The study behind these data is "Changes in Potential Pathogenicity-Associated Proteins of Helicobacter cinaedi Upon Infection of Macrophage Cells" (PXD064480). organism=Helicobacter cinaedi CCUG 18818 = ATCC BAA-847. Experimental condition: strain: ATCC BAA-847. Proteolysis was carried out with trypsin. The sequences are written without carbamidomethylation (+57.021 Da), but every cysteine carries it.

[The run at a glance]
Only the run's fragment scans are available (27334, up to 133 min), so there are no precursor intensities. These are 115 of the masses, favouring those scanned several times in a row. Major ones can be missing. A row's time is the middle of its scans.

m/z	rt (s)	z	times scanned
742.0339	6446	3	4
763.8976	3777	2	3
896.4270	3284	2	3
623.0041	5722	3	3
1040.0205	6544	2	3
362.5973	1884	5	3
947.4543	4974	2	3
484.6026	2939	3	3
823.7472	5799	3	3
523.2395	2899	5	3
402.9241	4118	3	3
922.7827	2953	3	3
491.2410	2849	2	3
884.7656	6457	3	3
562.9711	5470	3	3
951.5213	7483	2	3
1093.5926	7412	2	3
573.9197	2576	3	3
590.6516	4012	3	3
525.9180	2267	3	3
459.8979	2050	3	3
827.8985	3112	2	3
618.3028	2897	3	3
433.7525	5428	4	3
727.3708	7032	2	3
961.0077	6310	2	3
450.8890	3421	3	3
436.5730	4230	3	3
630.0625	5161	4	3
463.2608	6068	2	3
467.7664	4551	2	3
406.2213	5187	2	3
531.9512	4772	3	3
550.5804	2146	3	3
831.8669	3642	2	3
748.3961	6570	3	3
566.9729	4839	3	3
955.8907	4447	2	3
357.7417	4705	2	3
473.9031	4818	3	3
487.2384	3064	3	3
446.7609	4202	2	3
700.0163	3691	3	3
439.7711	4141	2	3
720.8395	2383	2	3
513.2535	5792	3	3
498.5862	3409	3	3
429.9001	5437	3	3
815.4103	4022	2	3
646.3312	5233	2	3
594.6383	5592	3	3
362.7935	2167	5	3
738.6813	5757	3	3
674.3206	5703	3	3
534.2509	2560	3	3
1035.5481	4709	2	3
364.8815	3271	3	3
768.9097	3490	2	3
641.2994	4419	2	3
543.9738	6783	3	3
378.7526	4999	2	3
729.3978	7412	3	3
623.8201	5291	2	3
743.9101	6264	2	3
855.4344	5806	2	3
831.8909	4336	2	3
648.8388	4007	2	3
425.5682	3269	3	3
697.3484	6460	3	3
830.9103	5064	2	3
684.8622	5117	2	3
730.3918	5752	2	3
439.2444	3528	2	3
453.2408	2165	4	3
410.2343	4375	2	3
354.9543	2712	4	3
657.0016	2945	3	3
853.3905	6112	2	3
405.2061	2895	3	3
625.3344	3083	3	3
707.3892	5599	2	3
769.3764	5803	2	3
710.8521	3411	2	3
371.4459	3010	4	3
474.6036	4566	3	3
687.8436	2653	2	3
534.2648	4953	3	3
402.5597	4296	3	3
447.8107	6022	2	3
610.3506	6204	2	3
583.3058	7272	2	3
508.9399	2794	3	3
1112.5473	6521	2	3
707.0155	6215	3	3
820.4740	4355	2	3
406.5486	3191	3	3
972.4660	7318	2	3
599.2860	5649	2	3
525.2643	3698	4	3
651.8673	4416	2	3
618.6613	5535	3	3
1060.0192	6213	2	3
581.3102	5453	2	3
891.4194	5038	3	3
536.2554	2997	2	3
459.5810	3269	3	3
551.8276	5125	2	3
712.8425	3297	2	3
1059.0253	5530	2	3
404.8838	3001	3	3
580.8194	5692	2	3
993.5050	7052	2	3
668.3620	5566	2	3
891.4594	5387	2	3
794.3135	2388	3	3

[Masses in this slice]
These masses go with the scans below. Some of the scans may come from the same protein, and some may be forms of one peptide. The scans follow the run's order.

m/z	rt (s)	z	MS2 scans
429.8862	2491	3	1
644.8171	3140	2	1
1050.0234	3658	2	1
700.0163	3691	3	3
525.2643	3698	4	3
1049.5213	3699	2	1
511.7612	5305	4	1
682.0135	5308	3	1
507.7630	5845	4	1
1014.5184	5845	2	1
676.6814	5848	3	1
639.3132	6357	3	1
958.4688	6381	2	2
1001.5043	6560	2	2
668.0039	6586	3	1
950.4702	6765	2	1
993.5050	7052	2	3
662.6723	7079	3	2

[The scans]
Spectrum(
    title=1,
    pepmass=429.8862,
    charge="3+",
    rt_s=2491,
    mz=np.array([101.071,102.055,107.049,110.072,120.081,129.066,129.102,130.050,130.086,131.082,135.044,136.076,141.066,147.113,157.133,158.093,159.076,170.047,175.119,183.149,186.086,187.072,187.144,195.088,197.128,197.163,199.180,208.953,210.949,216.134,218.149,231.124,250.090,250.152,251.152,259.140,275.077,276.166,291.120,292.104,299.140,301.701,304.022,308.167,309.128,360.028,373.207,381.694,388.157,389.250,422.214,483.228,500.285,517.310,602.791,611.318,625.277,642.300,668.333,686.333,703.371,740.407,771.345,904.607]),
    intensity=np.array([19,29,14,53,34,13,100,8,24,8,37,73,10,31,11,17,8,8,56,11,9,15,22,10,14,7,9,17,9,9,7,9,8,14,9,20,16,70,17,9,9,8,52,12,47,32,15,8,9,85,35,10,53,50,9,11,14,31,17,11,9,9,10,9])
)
Candidate: NGHLYGEQLTR, 99%
Peak annotations: y3 = 389.250, Imm-Y = 136.076, y2 = 276.166, y1 = 175.119, Imm-H = 110.072, y4-NH3 = 500.285, y4 = 517.310, b3 = 309.128, b4 = 422.214, b6 = 642.300, Imm-E = 102.055, y2-NH3 = 259.140, Imm-Q = 101.071, y1-NH3 = 158.093, b3-H2O = 291.120, internal GE = 187.072, b6-NH3 = 625.277, y4-H2O++ = 250.152, b7 = 771.345, internal GH = 195.088, internal HL = 251.152, y6 = 703.371, b3-NH3 = 292.104, internal GE-CO = 159.076

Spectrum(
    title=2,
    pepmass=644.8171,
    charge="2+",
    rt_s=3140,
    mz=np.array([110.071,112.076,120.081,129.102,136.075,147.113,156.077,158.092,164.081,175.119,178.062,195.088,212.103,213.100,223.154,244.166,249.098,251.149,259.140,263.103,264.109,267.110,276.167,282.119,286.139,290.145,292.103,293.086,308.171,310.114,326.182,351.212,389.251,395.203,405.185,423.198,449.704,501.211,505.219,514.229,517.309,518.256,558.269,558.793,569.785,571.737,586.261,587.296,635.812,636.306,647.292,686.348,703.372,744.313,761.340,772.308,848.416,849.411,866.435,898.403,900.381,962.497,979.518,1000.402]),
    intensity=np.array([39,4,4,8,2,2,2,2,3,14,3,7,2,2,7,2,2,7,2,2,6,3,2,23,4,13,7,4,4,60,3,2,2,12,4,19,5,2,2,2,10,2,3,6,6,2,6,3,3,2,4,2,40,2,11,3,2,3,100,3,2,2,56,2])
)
Relative to scan 1, the neutral mass is about 0.98 Da heavier. Recurring here: that scan's y1, y2, y3, y4 and y6. Moved by the same mass: that scan's b3 to 310.114, b4 to 423.198.
Candidate: N(deam)GHLYGEQLTR, 99%
Peak annotations: y7 = 866.435, b3 = 310.114, y8 = 979.518, y6 = 703.372, Imm-H = 110.071, a3 = 282.119, b4 = 423.198, y1 = 175.119, a4 = 395.203, y4 = 517.309, internal GH = 195.088, internal HL-CO = 223.154, internal HL = 251.149, b3-H2O = 292.103, y9++ = 558.793, b5 = 586.261, b4-H2O = 405.185, internal GHL = 308.171, b3-NH3 = 293.086, y7-NH3 = 849.411, a5 = 558.269, p-H2O++ = 635.812, y2 = 276.167, p-NH3++ = 636.306, y3 = 389.251, Imm-Y = 136.075, y7-H2O = 848.416, b8 = 900.381, y8-NH3 = 962.497, y1-NH3 = 158.092, y2-NH3 = 259.140, y6-NH3 = 686.348

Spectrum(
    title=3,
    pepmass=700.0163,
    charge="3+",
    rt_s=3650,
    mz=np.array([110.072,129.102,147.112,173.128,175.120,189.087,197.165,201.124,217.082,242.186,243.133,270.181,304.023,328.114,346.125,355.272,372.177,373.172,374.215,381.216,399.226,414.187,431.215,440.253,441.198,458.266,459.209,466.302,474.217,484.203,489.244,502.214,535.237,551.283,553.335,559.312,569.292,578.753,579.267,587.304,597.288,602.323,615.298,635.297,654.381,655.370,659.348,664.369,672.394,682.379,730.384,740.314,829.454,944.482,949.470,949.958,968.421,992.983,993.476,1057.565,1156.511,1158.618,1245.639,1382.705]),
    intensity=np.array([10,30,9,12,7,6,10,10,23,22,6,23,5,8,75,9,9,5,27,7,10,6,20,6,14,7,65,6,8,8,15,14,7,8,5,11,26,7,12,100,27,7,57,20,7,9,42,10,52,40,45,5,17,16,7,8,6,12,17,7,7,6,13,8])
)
Candidate: ISTGGYHHSTLDVAGLDAQR, 99%
Peak annotations: y7 = 730.384, y6 = 659.348, y3 = 374.215, b12++ = 635.297, y19++ iso1 = 993.476, y8 = 829.454, y9 = 944.482, y4 = 489.244, y12 = 1245.639, a2 = 173.128, y19++ = 992.983, b2 = 201.124, Imm-H = 110.072, internal LDVA = 399.226, y13 = 1382.705, y1 = 175.120, y18++ = 949.470, y5 = 602.323, y10 = 1057.565, y11 = 1158.618

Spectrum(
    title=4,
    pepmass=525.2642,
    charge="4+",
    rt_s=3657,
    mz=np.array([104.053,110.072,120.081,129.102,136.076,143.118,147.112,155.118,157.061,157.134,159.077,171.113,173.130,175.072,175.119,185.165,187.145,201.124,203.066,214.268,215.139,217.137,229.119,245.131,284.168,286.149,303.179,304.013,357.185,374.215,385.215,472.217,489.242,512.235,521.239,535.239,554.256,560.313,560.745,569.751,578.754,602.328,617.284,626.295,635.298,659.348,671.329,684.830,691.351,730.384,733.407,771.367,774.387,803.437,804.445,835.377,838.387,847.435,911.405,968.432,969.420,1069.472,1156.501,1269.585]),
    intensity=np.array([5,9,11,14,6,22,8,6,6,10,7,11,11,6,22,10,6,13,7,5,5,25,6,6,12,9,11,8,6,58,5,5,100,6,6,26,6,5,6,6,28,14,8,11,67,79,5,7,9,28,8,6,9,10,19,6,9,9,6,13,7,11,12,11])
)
The same neutral mass as scan 3, at another charge and at about the same time. Recurring here: scan 3's b2, b12++, y1, y3, y4, y5, y6 and y7.
Candidate: ISTGGYHHSTLDVAGLDAQR, 98%
Peak annotations: y4 = 489.242, y6 = 659.348, b12++ = 635.298, y3 = 374.215, y7 = 730.384, y1 = 175.119, internal VA-CO = 143.118, y5 = 602.328, b2 = 201.124, a2 = 173.130, internal VA = 171.113, b12-H2O++ = 626.295, b12 = 1269.585, y2 = 303.179, Imm-H = 110.072, y2-NH3 = 286.149, b13++ = 684.830, internal TG = 159.077, b10-H2O++ = 512.235, b10++ = 521.239, internal TL-CO = 187.145, b8-H2O = 835.377, y3-NH3 = 357.185, Imm-Y = 136.076, internal LD = 229.119, internal TL = 215.139, y4-NH3 = 472.217

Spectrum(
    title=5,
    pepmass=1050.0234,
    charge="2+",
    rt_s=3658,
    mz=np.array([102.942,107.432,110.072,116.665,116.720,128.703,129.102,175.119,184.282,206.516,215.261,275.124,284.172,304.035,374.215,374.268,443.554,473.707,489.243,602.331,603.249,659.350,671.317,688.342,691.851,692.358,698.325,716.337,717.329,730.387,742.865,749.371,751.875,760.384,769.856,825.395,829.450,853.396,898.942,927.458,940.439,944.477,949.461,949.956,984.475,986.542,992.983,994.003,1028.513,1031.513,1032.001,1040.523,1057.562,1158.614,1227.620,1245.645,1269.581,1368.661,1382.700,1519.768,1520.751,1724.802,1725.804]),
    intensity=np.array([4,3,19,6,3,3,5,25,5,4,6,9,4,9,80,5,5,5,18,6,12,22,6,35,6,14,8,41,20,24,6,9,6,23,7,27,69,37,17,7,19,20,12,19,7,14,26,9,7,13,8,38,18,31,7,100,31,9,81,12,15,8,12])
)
Candidate: ISTGGYHHSTLDVAGLDAQR as its M+1 isotope, 99%
Peak annotations: y12 = 1245.645, y13 = 1382.700, y3 = 374.215, y8 = 829.450, b7 = 716.337, p-H2O++ = 1040.523, b8 = 853.396, a7 = 688.342, b12 = 1269.581, y11 = 1158.614, a8 = 825.395, y19++ = 992.983, y1 = 175.119, y7 = 730.387, y14++ = 760.384, y6 = 659.350, y9 = 944.477, y18++ iso1 = 949.956, Imm-H = 110.072, b9 = 940.439, y10 = 1057.562, y4 = 489.243, y17++ = 898.942, y13++ iso1 = 692.358, y14 = 1519.768, y18++ = 949.461, b17 iso1 = 1725.804, b13 = 1368.661, internal HH = 275.124, b17 = 1724.802, b7-H2O = 698.325, y9-NH3 = 927.458, y12-H2O = 1227.620, y19-NH3++ = 984.475, y13++ = 691.851, y14-NH3++ = 751.875, y5 = 602.331

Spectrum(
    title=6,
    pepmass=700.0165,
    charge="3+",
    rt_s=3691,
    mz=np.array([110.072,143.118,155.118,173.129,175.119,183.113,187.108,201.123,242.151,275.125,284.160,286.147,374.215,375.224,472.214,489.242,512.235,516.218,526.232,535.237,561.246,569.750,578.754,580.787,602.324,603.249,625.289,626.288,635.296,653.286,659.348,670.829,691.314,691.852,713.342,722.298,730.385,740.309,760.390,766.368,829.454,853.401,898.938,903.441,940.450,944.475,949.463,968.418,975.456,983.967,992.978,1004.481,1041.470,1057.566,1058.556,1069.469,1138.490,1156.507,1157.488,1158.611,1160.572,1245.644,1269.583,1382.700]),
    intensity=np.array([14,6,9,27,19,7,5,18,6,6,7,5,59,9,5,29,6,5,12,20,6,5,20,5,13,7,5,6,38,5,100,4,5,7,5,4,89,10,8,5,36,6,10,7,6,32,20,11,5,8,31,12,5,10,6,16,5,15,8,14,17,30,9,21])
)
The same neutral mass as scan 4, in a different charge state. Shared peaks include that scan's b12, b12++, y1, y3, y4, y5, y6 and y7.
Candidate: ISTGGYHHSTLDVAGLDAQR, 99%
Peak annotations: y6 = 659.348, y7 = 730.385, y3 = 374.215, b12++ = 635.296, y8 = 829.454, y9 = 944.475, y19++ = 992.978, y12 = 1245.644, y4 = 489.242, a2 = 173.129, y13 = 1382.700, y18++ = 949.463, y1 = 175.119, b2 = 201.123, y11 = 1158.611, Imm-H = 110.072, y5 = 602.324, y17++ = 898.938, y10 = 1057.566, b12 = 1269.583, y14++ = 760.390, y19-H2O++ = 983.967, b3-H2O = 284.160, b2-H2O = 183.113, y13++ = 691.852, b8 = 853.401, internal AGL = 242.151, b12-H2O++ = 626.288, b10-H2O++ = 512.235, y18-H2O++ = 940.450, internal HH = 275.125, b10 = 1041.470, y4-NH3 = 472.214

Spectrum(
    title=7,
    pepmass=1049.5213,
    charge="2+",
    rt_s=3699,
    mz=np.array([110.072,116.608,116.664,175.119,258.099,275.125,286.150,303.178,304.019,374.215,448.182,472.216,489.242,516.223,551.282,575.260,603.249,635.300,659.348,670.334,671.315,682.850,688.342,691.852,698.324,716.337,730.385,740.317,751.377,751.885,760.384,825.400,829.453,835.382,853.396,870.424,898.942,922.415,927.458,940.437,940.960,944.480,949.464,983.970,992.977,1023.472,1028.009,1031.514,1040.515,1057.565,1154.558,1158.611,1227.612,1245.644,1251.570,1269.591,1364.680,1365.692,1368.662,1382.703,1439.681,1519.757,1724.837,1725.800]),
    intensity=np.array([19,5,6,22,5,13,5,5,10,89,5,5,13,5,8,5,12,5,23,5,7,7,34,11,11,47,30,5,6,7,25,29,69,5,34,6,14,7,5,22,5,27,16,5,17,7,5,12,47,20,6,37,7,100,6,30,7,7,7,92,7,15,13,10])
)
The same neutral mass as scan 4, at another charge. Shared peaks include scan 4's b12, b12++, y1, y2, y3, y4, y6 and y7.
Candidate: ISTGGYHHSTLDVAGLDAQR, 99%
Peak annotations: y12 = 1245.644, y13 = 1382.703, y3 = 374.215, y8 = 829.453, p-H2O++ = 1040.515, b7 = 716.337, y11 = 1158.611, b8 = 853.396, a7 = 688.342, y7 = 730.385, b12 = 1269.591, a8 = 825.400, y9 = 944.480, y14++ = 760.384, y6 = 659.348, b9 = 940.437, y1 = 175.119, y10 = 1057.565, Imm-H = 110.072, y19++ = 992.977, y18++ = 949.464, y14 = 1519.757, y17++ = 898.942, b17 = 1724.837, y4 = 489.242, internal HH = 275.125, b7-H2O = 698.324, y13++ = 691.852, b13 = 1368.662, y13-H2O++ = 682.850, y14-H2O++ iso1 = 751.885, b10-H2O = 1023.472, b14 = 1439.681, b9-H2O = 922.415, y16++ = 870.424, b11 = 1154.558, y14-H2O++ = 751.377, b12-H2O = 1251.570, y19-H2O++ = 983.970, y4-NH3 = 472.216, b8-H2O = 835.382, y2-NH3 = 286.150, b12++ = 635.300, y9-NH3 = 927.458, y2 = 303.178

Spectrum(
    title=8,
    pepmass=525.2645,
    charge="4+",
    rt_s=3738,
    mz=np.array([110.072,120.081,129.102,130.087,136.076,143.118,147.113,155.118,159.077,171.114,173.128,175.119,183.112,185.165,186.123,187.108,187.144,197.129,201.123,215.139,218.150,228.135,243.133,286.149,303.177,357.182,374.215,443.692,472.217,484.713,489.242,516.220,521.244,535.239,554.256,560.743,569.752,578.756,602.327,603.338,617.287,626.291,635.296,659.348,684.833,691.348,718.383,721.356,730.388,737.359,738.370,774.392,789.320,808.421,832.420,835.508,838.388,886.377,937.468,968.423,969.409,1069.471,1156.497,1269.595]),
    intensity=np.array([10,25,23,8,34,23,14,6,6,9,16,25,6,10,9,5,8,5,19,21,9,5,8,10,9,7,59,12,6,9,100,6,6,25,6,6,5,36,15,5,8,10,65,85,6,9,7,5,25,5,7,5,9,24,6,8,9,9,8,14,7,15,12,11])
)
The same neutral mass as scan 7, at another charge. Recurring here: scan 7's b12, b12++, y1, y2, y3, y4, y6 and y7.
Candidate: ISTGGYHHSTLDVAGLDAQR, 98%
Peak annotations: y4 = 489.242, y6 = 659.348, b12++ = 635.296, y3 = 374.215, Imm-Y = 136.076, y7 = 730.388, y1 = 175.119, internal VA-CO = 143.118, internal TL = 215.139, b2 = 201.123, a2 = 173.128, y5 = 602.327, b12 = 1269.595, y2-NH3 = 286.149, Imm-H = 110.072, b12-H2O++ = 626.291, internal VA = 171.114, y2 = 303.177, internal TL-CO = 187.144, b2-H2O = 183.112, b13++ = 684.833, internal TG = 159.077, b10++ = 521.244, y4-NH3 = 472.217, internal TL-H2O = 197.129, internal VAG = 228.135

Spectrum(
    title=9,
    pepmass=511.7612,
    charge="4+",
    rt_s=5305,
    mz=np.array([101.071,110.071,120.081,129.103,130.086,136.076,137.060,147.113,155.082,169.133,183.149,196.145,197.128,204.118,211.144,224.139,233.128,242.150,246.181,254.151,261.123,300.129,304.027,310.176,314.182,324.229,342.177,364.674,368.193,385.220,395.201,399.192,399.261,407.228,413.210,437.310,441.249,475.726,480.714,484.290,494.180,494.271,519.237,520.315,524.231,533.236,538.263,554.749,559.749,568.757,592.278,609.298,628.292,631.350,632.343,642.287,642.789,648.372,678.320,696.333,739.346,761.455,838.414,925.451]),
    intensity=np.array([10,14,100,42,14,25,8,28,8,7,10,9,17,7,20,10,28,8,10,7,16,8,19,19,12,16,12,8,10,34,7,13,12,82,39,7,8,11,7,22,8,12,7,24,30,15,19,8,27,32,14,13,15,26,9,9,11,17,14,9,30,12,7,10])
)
Candidate: KDSM(ox)IHSYSAFIQLPYK, 99%
Peak annotations: Imm-F = 120.081, y3 = 407.228, y1-H2O = 129.103, b10++ = 568.757, b9-H2O++ = 524.231, internal PY-CO = 233.128, y1 = 147.113, b10-H2O++ = 559.749, y5-NH3 = 631.350, Imm-Y = 136.076, y4 = 520.315, internal LP = 211.144, y2 = 310.176, y5 = 648.372, internal PY = 261.123, b9++ = 533.236, y1-NH3 = 130.086, Imm-H = 110.071, y6 = 761.455, b11++ iso1 = 642.789, Imm-Q = 101.071, internal LP-CO = 183.149, b11++ = 642.287, b6++ = 364.674, internal IQ = 242.150, y3++ = 204.118, b8-H2O++ = 480.714

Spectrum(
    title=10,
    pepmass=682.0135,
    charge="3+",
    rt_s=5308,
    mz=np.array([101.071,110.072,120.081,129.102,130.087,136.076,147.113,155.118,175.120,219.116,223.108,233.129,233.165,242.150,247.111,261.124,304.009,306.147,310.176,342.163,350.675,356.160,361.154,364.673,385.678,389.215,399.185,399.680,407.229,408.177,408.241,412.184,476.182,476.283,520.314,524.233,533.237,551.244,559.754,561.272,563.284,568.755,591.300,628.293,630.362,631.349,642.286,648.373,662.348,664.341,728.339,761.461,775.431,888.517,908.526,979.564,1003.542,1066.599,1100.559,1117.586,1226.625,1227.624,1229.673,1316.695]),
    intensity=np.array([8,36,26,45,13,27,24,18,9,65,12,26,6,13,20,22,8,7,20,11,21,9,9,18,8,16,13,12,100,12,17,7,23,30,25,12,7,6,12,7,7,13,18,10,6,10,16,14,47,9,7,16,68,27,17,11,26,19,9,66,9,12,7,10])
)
The same neutral mass as scan 9, in a different charge state and at about the same time. The peaks in common include scan 9's b10++, b11++, y1, y2, y3, y4, y5 and y6.
Candidate: KDSM(ox)IHSYSAFIQLPYK, 99%
Peak annotations: y3 = 407.229, y1-H2O = 129.102, Imm-H = 110.072, Imm-Y = 136.076, Imm-F = 120.081, y4 = 520.314, y1 = 147.113, y2 = 310.176, y9 = 1066.599, b6++ = 364.673, y7 = 908.526, y3-H2O = 389.215, y6 = 761.461, b11++ = 642.286, y5 = 648.373, b10++ = 568.755, b7-H2O++ = 399.185, y1-NH3 = 130.087, b9-H2O++ = 524.233, b10-H2O++ = 559.754, b7-NH3++ = 399.680, y8 = 979.564, y5-NH3 = 631.349, y11 = 1316.695, b6-CH4SO = 664.341, b6-NH3++ = 356.160, Imm-Q = 101.071, b9++ = 533.237, b6 = 728.339, internal SAF = 306.147, y10 = 1229.673

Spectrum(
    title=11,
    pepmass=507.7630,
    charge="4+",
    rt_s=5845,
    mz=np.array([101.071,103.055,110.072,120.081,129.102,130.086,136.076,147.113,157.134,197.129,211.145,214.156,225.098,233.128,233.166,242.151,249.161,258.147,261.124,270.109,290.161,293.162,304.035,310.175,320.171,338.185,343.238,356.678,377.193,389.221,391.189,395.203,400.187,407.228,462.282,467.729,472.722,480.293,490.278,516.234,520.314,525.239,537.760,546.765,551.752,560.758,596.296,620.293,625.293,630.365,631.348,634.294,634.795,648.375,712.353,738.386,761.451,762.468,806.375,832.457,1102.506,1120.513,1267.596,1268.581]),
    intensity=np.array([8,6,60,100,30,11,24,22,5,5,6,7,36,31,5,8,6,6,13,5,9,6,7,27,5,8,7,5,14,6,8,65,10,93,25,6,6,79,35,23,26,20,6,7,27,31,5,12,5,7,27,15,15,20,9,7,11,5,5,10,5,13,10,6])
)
Relative to scan 9, the neutral mass is about 15.99 Da lighter. Shared peaks include scan 9's y1, y2, y3, y4, y5 and y6. Moved by the same mass, divided by the ion's charge: scan 9's b6++ to 356.678, b9++ to 525.239, b10++ to 560.758, b11++ to 634.294.
Candidate: KDSMIHSYSAFIQLPYK, 99%
Peak annotations: Imm-F = 120.081, y3 = 407.228, Imm-H = 110.072, internal HS = 225.098, y8++ = 490.278, b10++ = 560.758, internal PY-CO = 233.128, y1-H2O = 129.102, y2 = 310.175, y5-NH3 = 631.348, b10-H2O++ = 551.752, y4 = 520.314, Imm-Y = 136.076, b9-H2O++ = 516.234, y1 = 147.113, y5 = 648.375, b9++ = 525.239, b11++ iso1 = 634.795, b11++ = 634.294, internal PY = 261.124, b10 = 1120.513, y6 = 761.451, y1-NH3 = 130.086, b11 = 1267.596, b7++ = 400.187, b6 = 712.353, Imm-Q = 101.071, b7-H2O++ = 391.189, internal IHS = 338.185, internal IQ = 242.151, internal IQ-CO = 214.156, y3-H2O = 389.221, internal LP = 211.145, b8-H2O++ = 472.722, b11-H2O++ = 625.293, b6++ = 356.678, internal IHS-H2O = 320.171, b10-H2O = 1102.506

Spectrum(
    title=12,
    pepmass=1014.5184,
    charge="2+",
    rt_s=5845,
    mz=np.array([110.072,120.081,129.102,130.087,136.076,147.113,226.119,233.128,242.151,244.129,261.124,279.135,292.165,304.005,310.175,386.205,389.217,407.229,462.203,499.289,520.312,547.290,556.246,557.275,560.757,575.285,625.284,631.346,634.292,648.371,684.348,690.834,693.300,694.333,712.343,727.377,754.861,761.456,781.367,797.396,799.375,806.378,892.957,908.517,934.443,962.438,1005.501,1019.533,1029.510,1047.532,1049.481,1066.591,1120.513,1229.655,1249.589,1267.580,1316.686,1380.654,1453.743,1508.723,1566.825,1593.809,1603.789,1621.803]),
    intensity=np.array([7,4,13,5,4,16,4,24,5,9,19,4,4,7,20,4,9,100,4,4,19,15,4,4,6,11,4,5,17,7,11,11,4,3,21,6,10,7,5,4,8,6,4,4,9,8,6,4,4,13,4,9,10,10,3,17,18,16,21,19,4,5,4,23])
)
Same neutral mass as scan 11, in a different charge state and at about the same time. Recurring here: scan 11's b11, b11++, y1, y2, y3, y4, y5 and y6.
Candidate: KDSMIHSYSAFIQLPYK, 99%
Peak annotations: y3 = 407.229, internal PY-CO = 233.128, b14 = 1621.803, y12 = 1453.743, b6 = 712.343, y2 = 310.175, y4 = 520.312, b13 = 1508.723, internal PY = 261.124, y11 = 1316.686, b11 = 1267.580, b11++ = 634.292, y1 = 147.113, b12 = 1380.654, a5 = 547.290, y1-H2O = 129.102, a6 = 684.348, b5 = 575.285, b12++ = 690.834, y10 = 1229.655, b10 = 1120.513, b13++ = 754.861, b2 = 244.129, a8 = 934.443, y3-H2O = 389.217, y9 = 1066.591, b7 = 799.375, b8 = 962.438, Imm-H = 110.072, y5 = 648.371, y6 = 761.456, y12++ = 727.377, p-H2O++ = 1005.501, b10++ = 560.757, y5-NH3 = 631.346, a14 = 1593.809, internal IQ = 242.151, y1-NH3 = 130.087, b7-H2O = 781.367, y7 = 908.517, b14-H2O = 1603.789, Imm-F = 120.081, b11-H2O++ = 625.284, b5-H2O = 557.275, b2-H2O = 226.119, b4 = 462.203, y2-H2O = 292.165, y15++ = 892.957, b9 = 1049.481, Imm-Y = 136.076, y13 = 1566.825, b6-H2O = 694.333

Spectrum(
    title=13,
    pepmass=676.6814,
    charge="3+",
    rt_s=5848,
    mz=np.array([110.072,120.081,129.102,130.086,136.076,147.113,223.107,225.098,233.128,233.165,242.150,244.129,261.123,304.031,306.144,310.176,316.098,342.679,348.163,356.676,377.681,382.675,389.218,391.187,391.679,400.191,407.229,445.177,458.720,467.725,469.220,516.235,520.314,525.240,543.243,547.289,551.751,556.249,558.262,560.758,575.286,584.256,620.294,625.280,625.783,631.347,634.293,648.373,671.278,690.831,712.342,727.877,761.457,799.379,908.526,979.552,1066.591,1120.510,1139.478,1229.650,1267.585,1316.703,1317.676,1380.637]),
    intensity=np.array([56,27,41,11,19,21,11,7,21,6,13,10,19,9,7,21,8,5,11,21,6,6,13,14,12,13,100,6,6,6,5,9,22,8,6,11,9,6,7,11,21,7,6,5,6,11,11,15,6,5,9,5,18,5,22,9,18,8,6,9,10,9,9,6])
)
The same neutral mass as scan 12, in a different charge state and at about the same time. Recurring here: that scan's y3, y4, y5, y6, y7, y9, y10 and y11.
Candidate: KDSMIHSYSAFIQLPYK, 99%
Peak annotations: y3 = 407.229, Imm-H = 110.072, y1-H2O = 129.102, Imm-F = 120.081, y4 = 520.314, y7 = 908.526, y1 = 147.113, internal PY-CO = 233.128, b5 = 575.286, b6++ = 356.676, y2 = 310.176, Imm-Y = 136.076, internal PY = 261.123, y6 = 761.457, y9 = 1066.591, y5 = 648.373, b7-H2O++ = 391.187, b7++ = 400.191, y3-H2O = 389.218, internal IQ = 242.150, b7-NH3++ = 391.679, b10++ = 560.758, y1-NH3 = 130.086, a5 = 547.289, b11++ = 634.293, b6-NH3++ = 348.163, y5-NH3 = 631.347, b11 = 1267.585, b2 = 244.129, b9-H2O++ = 516.235, b10-H2O++ = 551.751, y10 = 1229.650, y8 = 979.552, b6 = 712.342, y11 = 1316.703, b10 = 1120.510, b9++ = 525.240, internal HS = 225.098, b5-NH3 = 558.262, internal SAF = 306.144, b4-NH3 = 445.177, b11-NH3++ = 625.783, b11-H2O++ = 625.280, b7 = 799.379, b12++ = 690.831, internal SMIH = 469.220

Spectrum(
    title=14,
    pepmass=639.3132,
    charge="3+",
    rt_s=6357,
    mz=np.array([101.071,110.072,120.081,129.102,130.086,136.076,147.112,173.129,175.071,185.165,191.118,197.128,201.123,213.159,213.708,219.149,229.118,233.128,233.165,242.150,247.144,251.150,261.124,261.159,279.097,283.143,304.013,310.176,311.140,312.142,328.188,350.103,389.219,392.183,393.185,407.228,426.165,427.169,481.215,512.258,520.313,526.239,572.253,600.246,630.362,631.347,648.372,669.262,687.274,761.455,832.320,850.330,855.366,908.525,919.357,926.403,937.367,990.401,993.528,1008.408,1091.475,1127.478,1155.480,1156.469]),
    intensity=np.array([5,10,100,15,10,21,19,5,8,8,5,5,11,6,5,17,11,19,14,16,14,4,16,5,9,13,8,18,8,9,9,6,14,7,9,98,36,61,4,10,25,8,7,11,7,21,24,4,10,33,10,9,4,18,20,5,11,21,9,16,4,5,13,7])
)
Against scan 9, this peptide measures about 128.10 Da lighter. Recurring here: that scan's y1, y2, y3, y4, y5 and y6.
Candidate: DSM(ox)IHSYSAFIQLPYK, 99%
Peak annotations: Imm-F = 120.081, y3 = 407.228, y6 = 761.455, y4 = 520.313, y5 = 648.372, Imm-Y = 136.076, b9-H2O = 990.401, y5-NH3 = 631.347, b8-H2O = 919.357, y1 = 147.112, y2 = 310.176, y7 = 908.525, internal IQ = 242.150, internal M(ox)I = 261.124, b9 = 1008.408, y1-H2O = 129.102, y3-H2O = 389.219, internal FI-CO = 233.165, b10 = 1155.480, b5 = 600.246, b8 = 937.367, y1-NH3 = 130.086, b7-H2O = 832.320, b6 = 687.274, Imm-H = 110.072, b7 = 850.330, a2 = 175.071, a5 = 572.253, b3 = 350.103, internal FI = 261.159, a10 = 1127.478, Imm-Q = 101.071, internal IH = 251.150, b10-CH4SO = 1091.475, b6-H2O = 669.262

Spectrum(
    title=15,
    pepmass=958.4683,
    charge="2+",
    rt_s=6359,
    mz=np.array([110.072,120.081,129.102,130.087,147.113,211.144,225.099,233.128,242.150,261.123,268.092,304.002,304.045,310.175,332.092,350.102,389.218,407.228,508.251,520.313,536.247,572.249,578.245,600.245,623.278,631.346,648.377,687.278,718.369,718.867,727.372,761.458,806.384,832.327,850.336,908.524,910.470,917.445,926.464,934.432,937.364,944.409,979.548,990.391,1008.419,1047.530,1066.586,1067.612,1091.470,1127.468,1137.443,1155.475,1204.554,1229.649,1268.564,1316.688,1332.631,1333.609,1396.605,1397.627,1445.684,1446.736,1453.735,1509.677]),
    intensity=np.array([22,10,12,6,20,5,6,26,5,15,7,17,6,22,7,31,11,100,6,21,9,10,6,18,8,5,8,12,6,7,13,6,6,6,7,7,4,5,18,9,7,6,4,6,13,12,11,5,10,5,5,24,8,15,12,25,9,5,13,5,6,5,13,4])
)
The same neutral mass as scan 14, in a different charge state and at about the same time. Shared peaks include that scan's b10, y1, y2, y3, y4, y5, y6 and y7.
Candidate: DSM(ox)IHSYSAFIQLPYK, 99%
Peak annotations: y3 = 407.228, b3 = 350.102, internal PY-CO = 233.128, y11 = 1316.688, b10 = 1155.475, y2 = 310.175, Imm-H = 110.072, y4 = 520.313, y1 = 147.113, b5 = 600.245, p-CH4SO++ = 926.464, internal PY = 261.123, y10 = 1229.649, b12 = 1396.605, y12 = 1453.735, b9 = 1008.419, y12++ = 727.372, b11 = 1268.564, b6 = 687.278, y1-H2O = 129.102, y9 = 1066.586, y3-H2O = 389.218, Imm-F = 120.081, a5 = 572.249, b5-CH4SO = 536.247, b6-CH4SO = 623.278, y5 = 648.377, b11-CH4SO = 1204.554, y12-NH3++ = 718.867, b3-H2O = 332.092, b7 = 850.336, b8 = 937.364, y7 = 908.524, internal HS = 225.099, y6 = 761.458, b9-H2O = 990.391, b9-CH4SO = 944.409, y1-NH3 = 130.087, y12-H2O++ = 718.369, b10++ = 578.245, b7-H2O = 832.327, internal IQ = 242.150, internal LP = 211.144, y5-NH3 = 631.346, b13 = 1509.677, y8 = 979.548

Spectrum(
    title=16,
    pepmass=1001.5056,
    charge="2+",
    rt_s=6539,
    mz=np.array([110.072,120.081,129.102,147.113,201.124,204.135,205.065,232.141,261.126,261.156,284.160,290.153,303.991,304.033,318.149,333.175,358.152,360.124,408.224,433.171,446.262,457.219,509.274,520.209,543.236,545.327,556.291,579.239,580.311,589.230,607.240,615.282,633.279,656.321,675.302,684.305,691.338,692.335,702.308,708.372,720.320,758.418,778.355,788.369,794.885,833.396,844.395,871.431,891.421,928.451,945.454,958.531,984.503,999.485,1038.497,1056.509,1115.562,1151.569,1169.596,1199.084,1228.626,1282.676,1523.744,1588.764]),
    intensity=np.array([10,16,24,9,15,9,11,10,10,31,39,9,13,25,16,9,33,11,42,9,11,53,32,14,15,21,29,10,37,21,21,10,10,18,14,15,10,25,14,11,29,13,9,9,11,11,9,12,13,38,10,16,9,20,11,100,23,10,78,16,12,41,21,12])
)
Candidate: LSSDM(ox)GLIIGAGYQATFGGK, 99%
Peak annotations: y11 = 1056.509, y12 = 1169.596, y4 = 408.224, y13 = 1282.676, y9 = 928.451, y6 = 580.311, y5 = 509.274, y3 = 261.156, b7 = 720.320, y1-H2O = 129.102, b6 = 607.240, b6-H2O = 589.230, y10 = 999.485, b7-CH4SO = 656.321, Imm-F = 120.081, internal M(ox)GL = 318.149, b2 = 201.124, b7-H2O = 702.308, y8 = 871.431, y7 = 708.372, y11-H2O = 1038.497, b8 = 833.396, internal M(ox)G = 205.065, y7-NH3 = 691.338, y12-H2O = 1151.569, y1 = 147.113, y2 = 204.135

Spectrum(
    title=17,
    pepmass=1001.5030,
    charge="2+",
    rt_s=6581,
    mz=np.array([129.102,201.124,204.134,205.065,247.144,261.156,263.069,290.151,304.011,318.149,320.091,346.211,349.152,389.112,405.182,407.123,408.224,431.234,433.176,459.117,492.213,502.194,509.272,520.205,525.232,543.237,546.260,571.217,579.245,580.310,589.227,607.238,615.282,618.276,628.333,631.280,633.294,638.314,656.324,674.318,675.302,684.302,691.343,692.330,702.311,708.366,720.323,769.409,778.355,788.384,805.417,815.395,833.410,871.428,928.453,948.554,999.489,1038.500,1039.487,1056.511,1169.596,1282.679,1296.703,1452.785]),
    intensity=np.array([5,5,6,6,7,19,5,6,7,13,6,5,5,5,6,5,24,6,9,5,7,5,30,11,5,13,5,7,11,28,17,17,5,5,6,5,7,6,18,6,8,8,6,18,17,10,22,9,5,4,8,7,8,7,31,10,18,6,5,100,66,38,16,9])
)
Same precursor as scan 16. Shared peaks include that scan's y6, y7, y8, y9, y10, y11, y12 and y13.
Candidate: LSSDM(ox)GLIIGAGYQATFGGK, 99%
Peak annotations: y11 = 1056.511, y12 = 1169.596, y13 = 1282.679, y9 = 928.453, y5 = 509.272, y6 = 580.310, y4 = 408.224, b7 = 720.323, y3 = 261.156, y10 = 999.489, a7 = 692.330, b7-CH4SO = 656.324, b6 = 607.238, b7-H2O = 702.311, b6-H2O = 589.227, b6-CH4SO = 543.237, internal M(ox)GL = 318.149, a6 = 579.245, y7 = 708.366, internal DM(ox)GL = 433.176, y15 = 1452.785, b8-CH4SO = 769.409, b8 = 833.410, a8 = 805.417, y8 = 871.428, b8-H2O = 815.395, y7-NH3 = 691.343, y2 = 204.134, y11-H2O = 1038.500, internal M(ox)G = 205.065, internal DM(ox)G = 320.091, internal M(ox)GLI = 431.234, internal DM(ox) = 263.069, internal SDM(ox)G = 407.123, y11-NH3 = 1039.487, y1-H2O = 129.102, internal GYQ = 349.152, b2 = 201.124

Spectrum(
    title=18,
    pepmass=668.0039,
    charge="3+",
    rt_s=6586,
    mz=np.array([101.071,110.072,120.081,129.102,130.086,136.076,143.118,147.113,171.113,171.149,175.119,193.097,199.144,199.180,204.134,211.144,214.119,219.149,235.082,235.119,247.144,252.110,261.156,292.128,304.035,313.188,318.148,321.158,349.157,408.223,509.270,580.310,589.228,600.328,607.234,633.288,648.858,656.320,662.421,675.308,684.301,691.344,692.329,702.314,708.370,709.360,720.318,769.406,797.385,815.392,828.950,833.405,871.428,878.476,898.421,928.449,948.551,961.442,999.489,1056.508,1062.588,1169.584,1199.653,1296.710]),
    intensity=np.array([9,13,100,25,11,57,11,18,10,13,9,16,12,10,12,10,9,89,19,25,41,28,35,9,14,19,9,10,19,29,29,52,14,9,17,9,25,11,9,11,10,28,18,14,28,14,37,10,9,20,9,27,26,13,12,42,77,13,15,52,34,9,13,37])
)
Same neutral mass as scan 17, in a different charge state and at about the same time. Shared peaks include scan 17's y5, y6, y7, y8, y9, y10, y11 and y12.
Candidate: LSSDM(ox)GLIIGAGYQATFGGK, 99%
Peak annotations: Imm-F = 120.081, Imm-Y = 136.076, y11 = 1056.508, y6 = 580.310, y9 = 928.449, b7 = 720.318, y3 = 261.156, y5 = 509.270, y4 = 408.223, y7-NH3 = 691.344, y7 = 708.370, b8 = 833.405, y8 = 871.428, y1-H2O = 129.102, b8-H2O = 815.392, a7 = 692.329, y1 = 147.113, b6 = 607.234, y10 = 999.489, b6-H2O = 589.228, b7-H2O = 702.314, y2 = 204.134, internal GL-CO = 143.118, b7-CH4SO = 656.320, y1-NH3 = 130.086, b8-CH4SO = 769.406, internal GL = 171.113, internal M(ox)GL = 318.148, y12 = 1169.584, internal YQ = 292.128, Imm-Q = 101.071
Another precursor seems to contribute: FVVVNFPHNPTTIVVYR (3+), giving y1 = 175.119, b2 = 247.144, y8 = 948.551, y9 = 1062.588, y10 = 1199.653, y11 = 1296.710

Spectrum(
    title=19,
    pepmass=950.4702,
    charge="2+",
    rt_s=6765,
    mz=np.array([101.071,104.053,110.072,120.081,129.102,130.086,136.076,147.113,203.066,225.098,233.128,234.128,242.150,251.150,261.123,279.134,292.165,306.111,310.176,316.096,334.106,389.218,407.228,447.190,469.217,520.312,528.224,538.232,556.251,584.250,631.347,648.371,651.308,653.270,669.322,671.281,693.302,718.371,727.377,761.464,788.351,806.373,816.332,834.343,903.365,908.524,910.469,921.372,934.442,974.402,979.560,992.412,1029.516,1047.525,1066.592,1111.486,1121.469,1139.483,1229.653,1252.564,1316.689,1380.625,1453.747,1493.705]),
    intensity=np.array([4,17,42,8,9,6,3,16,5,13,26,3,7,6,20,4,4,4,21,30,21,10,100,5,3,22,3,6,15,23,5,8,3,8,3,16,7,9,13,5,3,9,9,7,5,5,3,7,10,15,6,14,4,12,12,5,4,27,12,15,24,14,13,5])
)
Relative to scan 14, the neutral mass is about 15.99 Da lighter. Shared peaks include that scan's y1, y2, y3, y4, y5 and y7. Moved by the same mass: that scan's b3 to 334.106, b5 to 584.250, b6 to 671.281, b7 to 834.343, b8 to 921.372.
Candidate: DSMIHSYSAFIQLPYK, 99%
Peak annotations: y3 = 407.228, Imm-H = 110.072, b3-H2O = 316.096, b10 = 1139.483, internal PY-CO = 233.128, y11 = 1316.689, b5 = 584.250, y4 = 520.312, b3 = 334.106, y2 = 310.176, internal PY = 261.123, Imm-M = 104.053, y1 = 147.113, b6 = 671.281, b11 = 1252.564, a5 = 556.251, b9-H2O = 974.402, b9 = 992.412, b12 = 1380.625, y12++ = 727.377, internal HS = 225.098, y12 = 1453.747, y10 = 1229.653, y9 = 1066.592, y3-H2O = 389.218, y1-H2O = 129.102, b7-H2O = 816.332, y12-H2O++ = 718.371, y5 = 648.371, b6-H2O = 653.270, Imm-F = 120.081, internal IQ = 242.150, b8 = 921.372, b7 = 834.343, internal IH = 251.150, y1-NH3 = 130.086, y8 = 979.560, y7 = 908.524, y5-NH3 = 631.347, b4 = 447.190, b13 = 1493.705, b2 = 203.066, b8-H2O = 903.365, a10 = 1111.486, a3 = 306.111, y2-H2O = 292.165, b10-H2O = 1121.469, Imm-Q = 101.071, Imm-Y = 136.076

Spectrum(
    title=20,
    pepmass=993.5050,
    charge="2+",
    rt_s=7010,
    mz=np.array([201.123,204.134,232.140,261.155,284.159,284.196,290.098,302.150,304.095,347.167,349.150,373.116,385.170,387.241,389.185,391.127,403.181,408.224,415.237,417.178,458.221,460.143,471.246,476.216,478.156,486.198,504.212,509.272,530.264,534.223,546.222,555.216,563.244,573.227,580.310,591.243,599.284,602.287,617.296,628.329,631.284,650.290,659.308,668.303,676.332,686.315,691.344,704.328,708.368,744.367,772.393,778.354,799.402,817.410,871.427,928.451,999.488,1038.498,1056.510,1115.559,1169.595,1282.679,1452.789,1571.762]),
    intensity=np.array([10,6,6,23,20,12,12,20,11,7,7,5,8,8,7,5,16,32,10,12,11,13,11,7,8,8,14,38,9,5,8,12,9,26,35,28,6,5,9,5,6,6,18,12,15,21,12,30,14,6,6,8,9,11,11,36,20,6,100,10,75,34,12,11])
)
Relative to scan 18, this peptide measures about 15.99 Da lighter. The peaks in common include scan 18's y5, y6, y7, y8, y9, y10, y11 and y12. Shifted by that mass: scan 18's b6 to 591.243, b7 to 704.328, b8 to 817.410.
Candidate: LSSDMGLIIGAGYQATFGGK, 99%
Peak annotations: y11 = 1056.510, y12 = 1169.595, y5 = 509.272, y9 = 928.451, y6 = 580.310, y13 = 1282.679, y4 = 408.224, b7 = 704.328, b6 = 591.243, b6-H2O = 573.227, y3 = 261.155, b7-H2O = 686.315, y10 = 999.488, b4 = 403.181, a7 = 676.332, y7 = 708.368, internal SSD = 290.098, internal DMGL = 417.178, y15 = 1452.789, y7-NH3 = 691.344, internal GLI = 284.196, b8 = 817.410, y8 = 871.427, internal DMG = 304.095, internal MGLI = 415.237, b2 = 201.123, b8-H2O = 799.402, b4-H2O = 385.170, internal GYQ = 349.150, y2 = 204.134, y11-H2O = 1038.498, internal SDMG = 391.127, b5 = 534.223

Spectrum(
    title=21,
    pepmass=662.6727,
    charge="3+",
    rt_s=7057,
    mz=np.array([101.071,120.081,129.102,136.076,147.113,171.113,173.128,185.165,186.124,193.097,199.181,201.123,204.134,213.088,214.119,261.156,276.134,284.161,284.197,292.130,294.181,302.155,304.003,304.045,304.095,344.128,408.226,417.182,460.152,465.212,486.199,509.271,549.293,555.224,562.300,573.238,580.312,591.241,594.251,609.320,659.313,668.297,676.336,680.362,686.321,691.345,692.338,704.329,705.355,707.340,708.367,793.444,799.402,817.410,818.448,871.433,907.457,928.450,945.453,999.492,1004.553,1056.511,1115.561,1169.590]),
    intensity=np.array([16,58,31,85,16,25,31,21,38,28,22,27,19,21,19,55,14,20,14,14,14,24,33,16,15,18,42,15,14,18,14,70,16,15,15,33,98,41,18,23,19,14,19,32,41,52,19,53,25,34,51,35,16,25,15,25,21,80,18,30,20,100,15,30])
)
Same neutral mass as scan 20, at another charge. The peaks in common include that scan's y5, y6, y7, y8, y9, y10, y11 and y12.
Candidate: LSSDMGLIIGAGYQATFGGK, 99%
Peak annotations: y11 = 1056.511, y6 = 580.312, Imm-Y = 136.076, y9 = 928.450, y5 = 509.271, Imm-F = 120.081, y3 = 261.156, b7 = 704.329, y7-NH3 = 691.345, y7 = 708.367, y4 = 408.226, b7-H2O = 686.321, b6 = 591.241, y2-H2O = 186.124, b6-H2O = 573.238, a2 = 173.128, y1-H2O = 129.102, y12 = 1169.590, y10 = 999.492, b2 = 201.123, b8 = 817.410, y8 = 871.433, internal GL = 171.113, internal MGL = 302.155, y2 = 204.134, a7 = 676.336, b8-H2O = 799.402, Imm-Q = 101.071, y1 = 147.113, internal DMGL = 417.182, y6-H2O = 562.300, internal DMG = 304.095, internal GLI = 284.197, internal YQ = 292.130

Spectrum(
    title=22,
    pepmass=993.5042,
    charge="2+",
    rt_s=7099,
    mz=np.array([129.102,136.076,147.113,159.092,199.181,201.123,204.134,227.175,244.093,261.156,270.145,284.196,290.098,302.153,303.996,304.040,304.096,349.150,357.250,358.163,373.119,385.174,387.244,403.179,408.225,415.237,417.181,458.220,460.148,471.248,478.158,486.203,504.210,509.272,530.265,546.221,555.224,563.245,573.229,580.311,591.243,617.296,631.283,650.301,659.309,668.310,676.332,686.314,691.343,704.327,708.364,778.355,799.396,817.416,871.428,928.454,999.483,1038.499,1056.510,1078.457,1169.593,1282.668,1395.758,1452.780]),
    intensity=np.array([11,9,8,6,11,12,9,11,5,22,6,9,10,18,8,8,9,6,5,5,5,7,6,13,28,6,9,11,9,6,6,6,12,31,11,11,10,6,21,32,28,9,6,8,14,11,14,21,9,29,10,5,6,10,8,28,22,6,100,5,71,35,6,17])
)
Same precursor as scan 20. Shared peaks include that scan's y7, y8, y9, y10, y11, y12, y13 and y15.
Candidate: LSSDMGLIIGAGYQATFGGK, 99%
Peak annotations: y11 = 1056.510, y12 = 1169.593, y13 = 1282.668, y6 = 580.311, y5 = 509.272, b7 = 704.327, b6 = 591.243, y9 = 928.454, y4 = 408.225, y10 = 999.483, y3 = 261.156, b7-H2O = 686.314, b6-H2O = 573.229, internal MGL = 302.153, y15 = 1452.780, a7 = 676.332, b4 = 403.179, b2 = 201.123, y1-H2O = 129.102, internal LI = 227.175, internal LI-CO = 199.181, y7 = 708.364, internal SSD = 290.098, b8 = 817.416, internal GLI = 284.196, Imm-Y = 136.076, y2 = 204.134, internal DMGL = 417.181, internal DMG = 304.096, y7-NH3 = 691.343, y8 = 871.428, y1 = 147.113, b4-H2O = 385.174, a6 = 563.245, b3-H2O = 270.145, y11-H2O = 1038.499, internal MGLI = 415.237, b8-H2O = 799.396, internal GYQ = 349.150, y14 = 1395.758

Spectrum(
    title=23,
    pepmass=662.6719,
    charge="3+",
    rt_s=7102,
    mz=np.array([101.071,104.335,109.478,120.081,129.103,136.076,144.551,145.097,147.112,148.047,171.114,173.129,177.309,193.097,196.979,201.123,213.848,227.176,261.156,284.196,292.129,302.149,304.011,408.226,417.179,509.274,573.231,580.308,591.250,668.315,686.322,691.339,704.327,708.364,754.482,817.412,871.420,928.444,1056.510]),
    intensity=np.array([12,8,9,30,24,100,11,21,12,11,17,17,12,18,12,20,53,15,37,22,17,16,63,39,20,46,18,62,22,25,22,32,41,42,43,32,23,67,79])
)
The same neutral mass as scan 22, in a different charge state and at about the same time. Shared peaks include scan 22's y3, y4, y5, y6, y7, y8, y9 and y11.
Candidate: LSSDMGLIIGAGYQATFGGK, 99%
Peak annotations: Imm-Y = 136.076, y11 = 1056.510, y9 = 928.444, y6 = 580.308, y5 = 509.274, y7 = 708.364, b7 = 704.327, y4 = 408.226, y3 = 261.156, y7-NH3 = 691.339, b8 = 817.412, Imm-F = 120.081, y1-H2O = 129.103, y8 = 871.420, b6 = 591.250, b7-H2O = 686.322, internal GLI = 284.196, b2 = 201.123, internal DMGL = 417.179, b6-H2O = 573.231, a2 = 173.129, internal GL = 171.114, internal YQ = 292.129, internal LI = 227.176, y1 = 147.112, Imm-Q = 101.071

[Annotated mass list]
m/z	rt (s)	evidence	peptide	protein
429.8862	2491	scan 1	NGHLYGEQLTR	Outer membrane protein (A0AAI8QH29)
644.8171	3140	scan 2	N(deam)GHLYGEQLTR	Outer membrane protein (A0AAI8QH29)
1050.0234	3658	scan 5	ISTGGYHHSTLDVAGLDAQR as its M+1 isotope	Outer membrane protein (A0AAI8QH29)
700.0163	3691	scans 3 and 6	ISTGGYHHSTLDVAGLDAQR	Outer membrane protein (A0AAI8QH29)
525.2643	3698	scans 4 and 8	ISTGGYHHSTLDVAGLDAQR	Outer membrane protein (A0AAI8QH29)
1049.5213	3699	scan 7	ISTGGYHHSTLDVAGLDAQR	Outer membrane protein (A0AAI8QH29)
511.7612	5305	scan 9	KDSM(ox)IHSYSAFIQLPYK	Outer membrane protein (A0AAI8QH29)
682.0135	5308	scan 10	KDSM(ox)IHSYSAFIQLPYK	Outer membrane protein (A0AAI8QH29)
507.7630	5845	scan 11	KDSMIHSYSAFIQLPYK	Outer membrane protein (A0AAI8QH29)
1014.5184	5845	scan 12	KDSMIHSYSAFIQLPYK	Outer membrane protein (A0AAI8QH29)
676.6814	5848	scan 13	KDSMIHSYSAFIQLPYK	Outer membrane protein (A0AAI8QH29)
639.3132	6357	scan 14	DSM(ox)IHSYSAFIQLPYK	Outer membrane protein (A0AAI8QH29)
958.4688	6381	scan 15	DSM(ox)IHSYSAFIQLPYK	Outer membrane protein (A0AAI8QH29)
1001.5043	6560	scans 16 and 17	LSSDM(ox)GLIIGAGYQATFGGK	Outer membrane protein (A0AAI8QH29)
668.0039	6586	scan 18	LSSDM(ox)GLIIGAGYQATFGGK	Outer membrane protein (A0AAI8QH29)
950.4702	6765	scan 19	DSMIHSYSAFIQLPYK	Outer membrane protein (A0AAI8QH29)
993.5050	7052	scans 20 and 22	LSSDMGLIIGAGYQATFGGK	Outer membrane protein (A0AAI8QH29)
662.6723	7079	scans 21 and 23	LSSDMGLIIGAGYQATFGGK	Outer membrane protein (A0AAI8QH29)

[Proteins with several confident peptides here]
- Scans 1, 2, 3, 4, 5, 6, 7, 8, 9, 10, 11, 12, 13, 14, 15, 16, 17, 18, 19, 20, 21, 22 and 23: 5 peptides of Outer membrane protein (HCBAA847_1133, A0AAI8QH29). These scans cover residues 248-278, 289-308 and 322-338 of its 389 residues.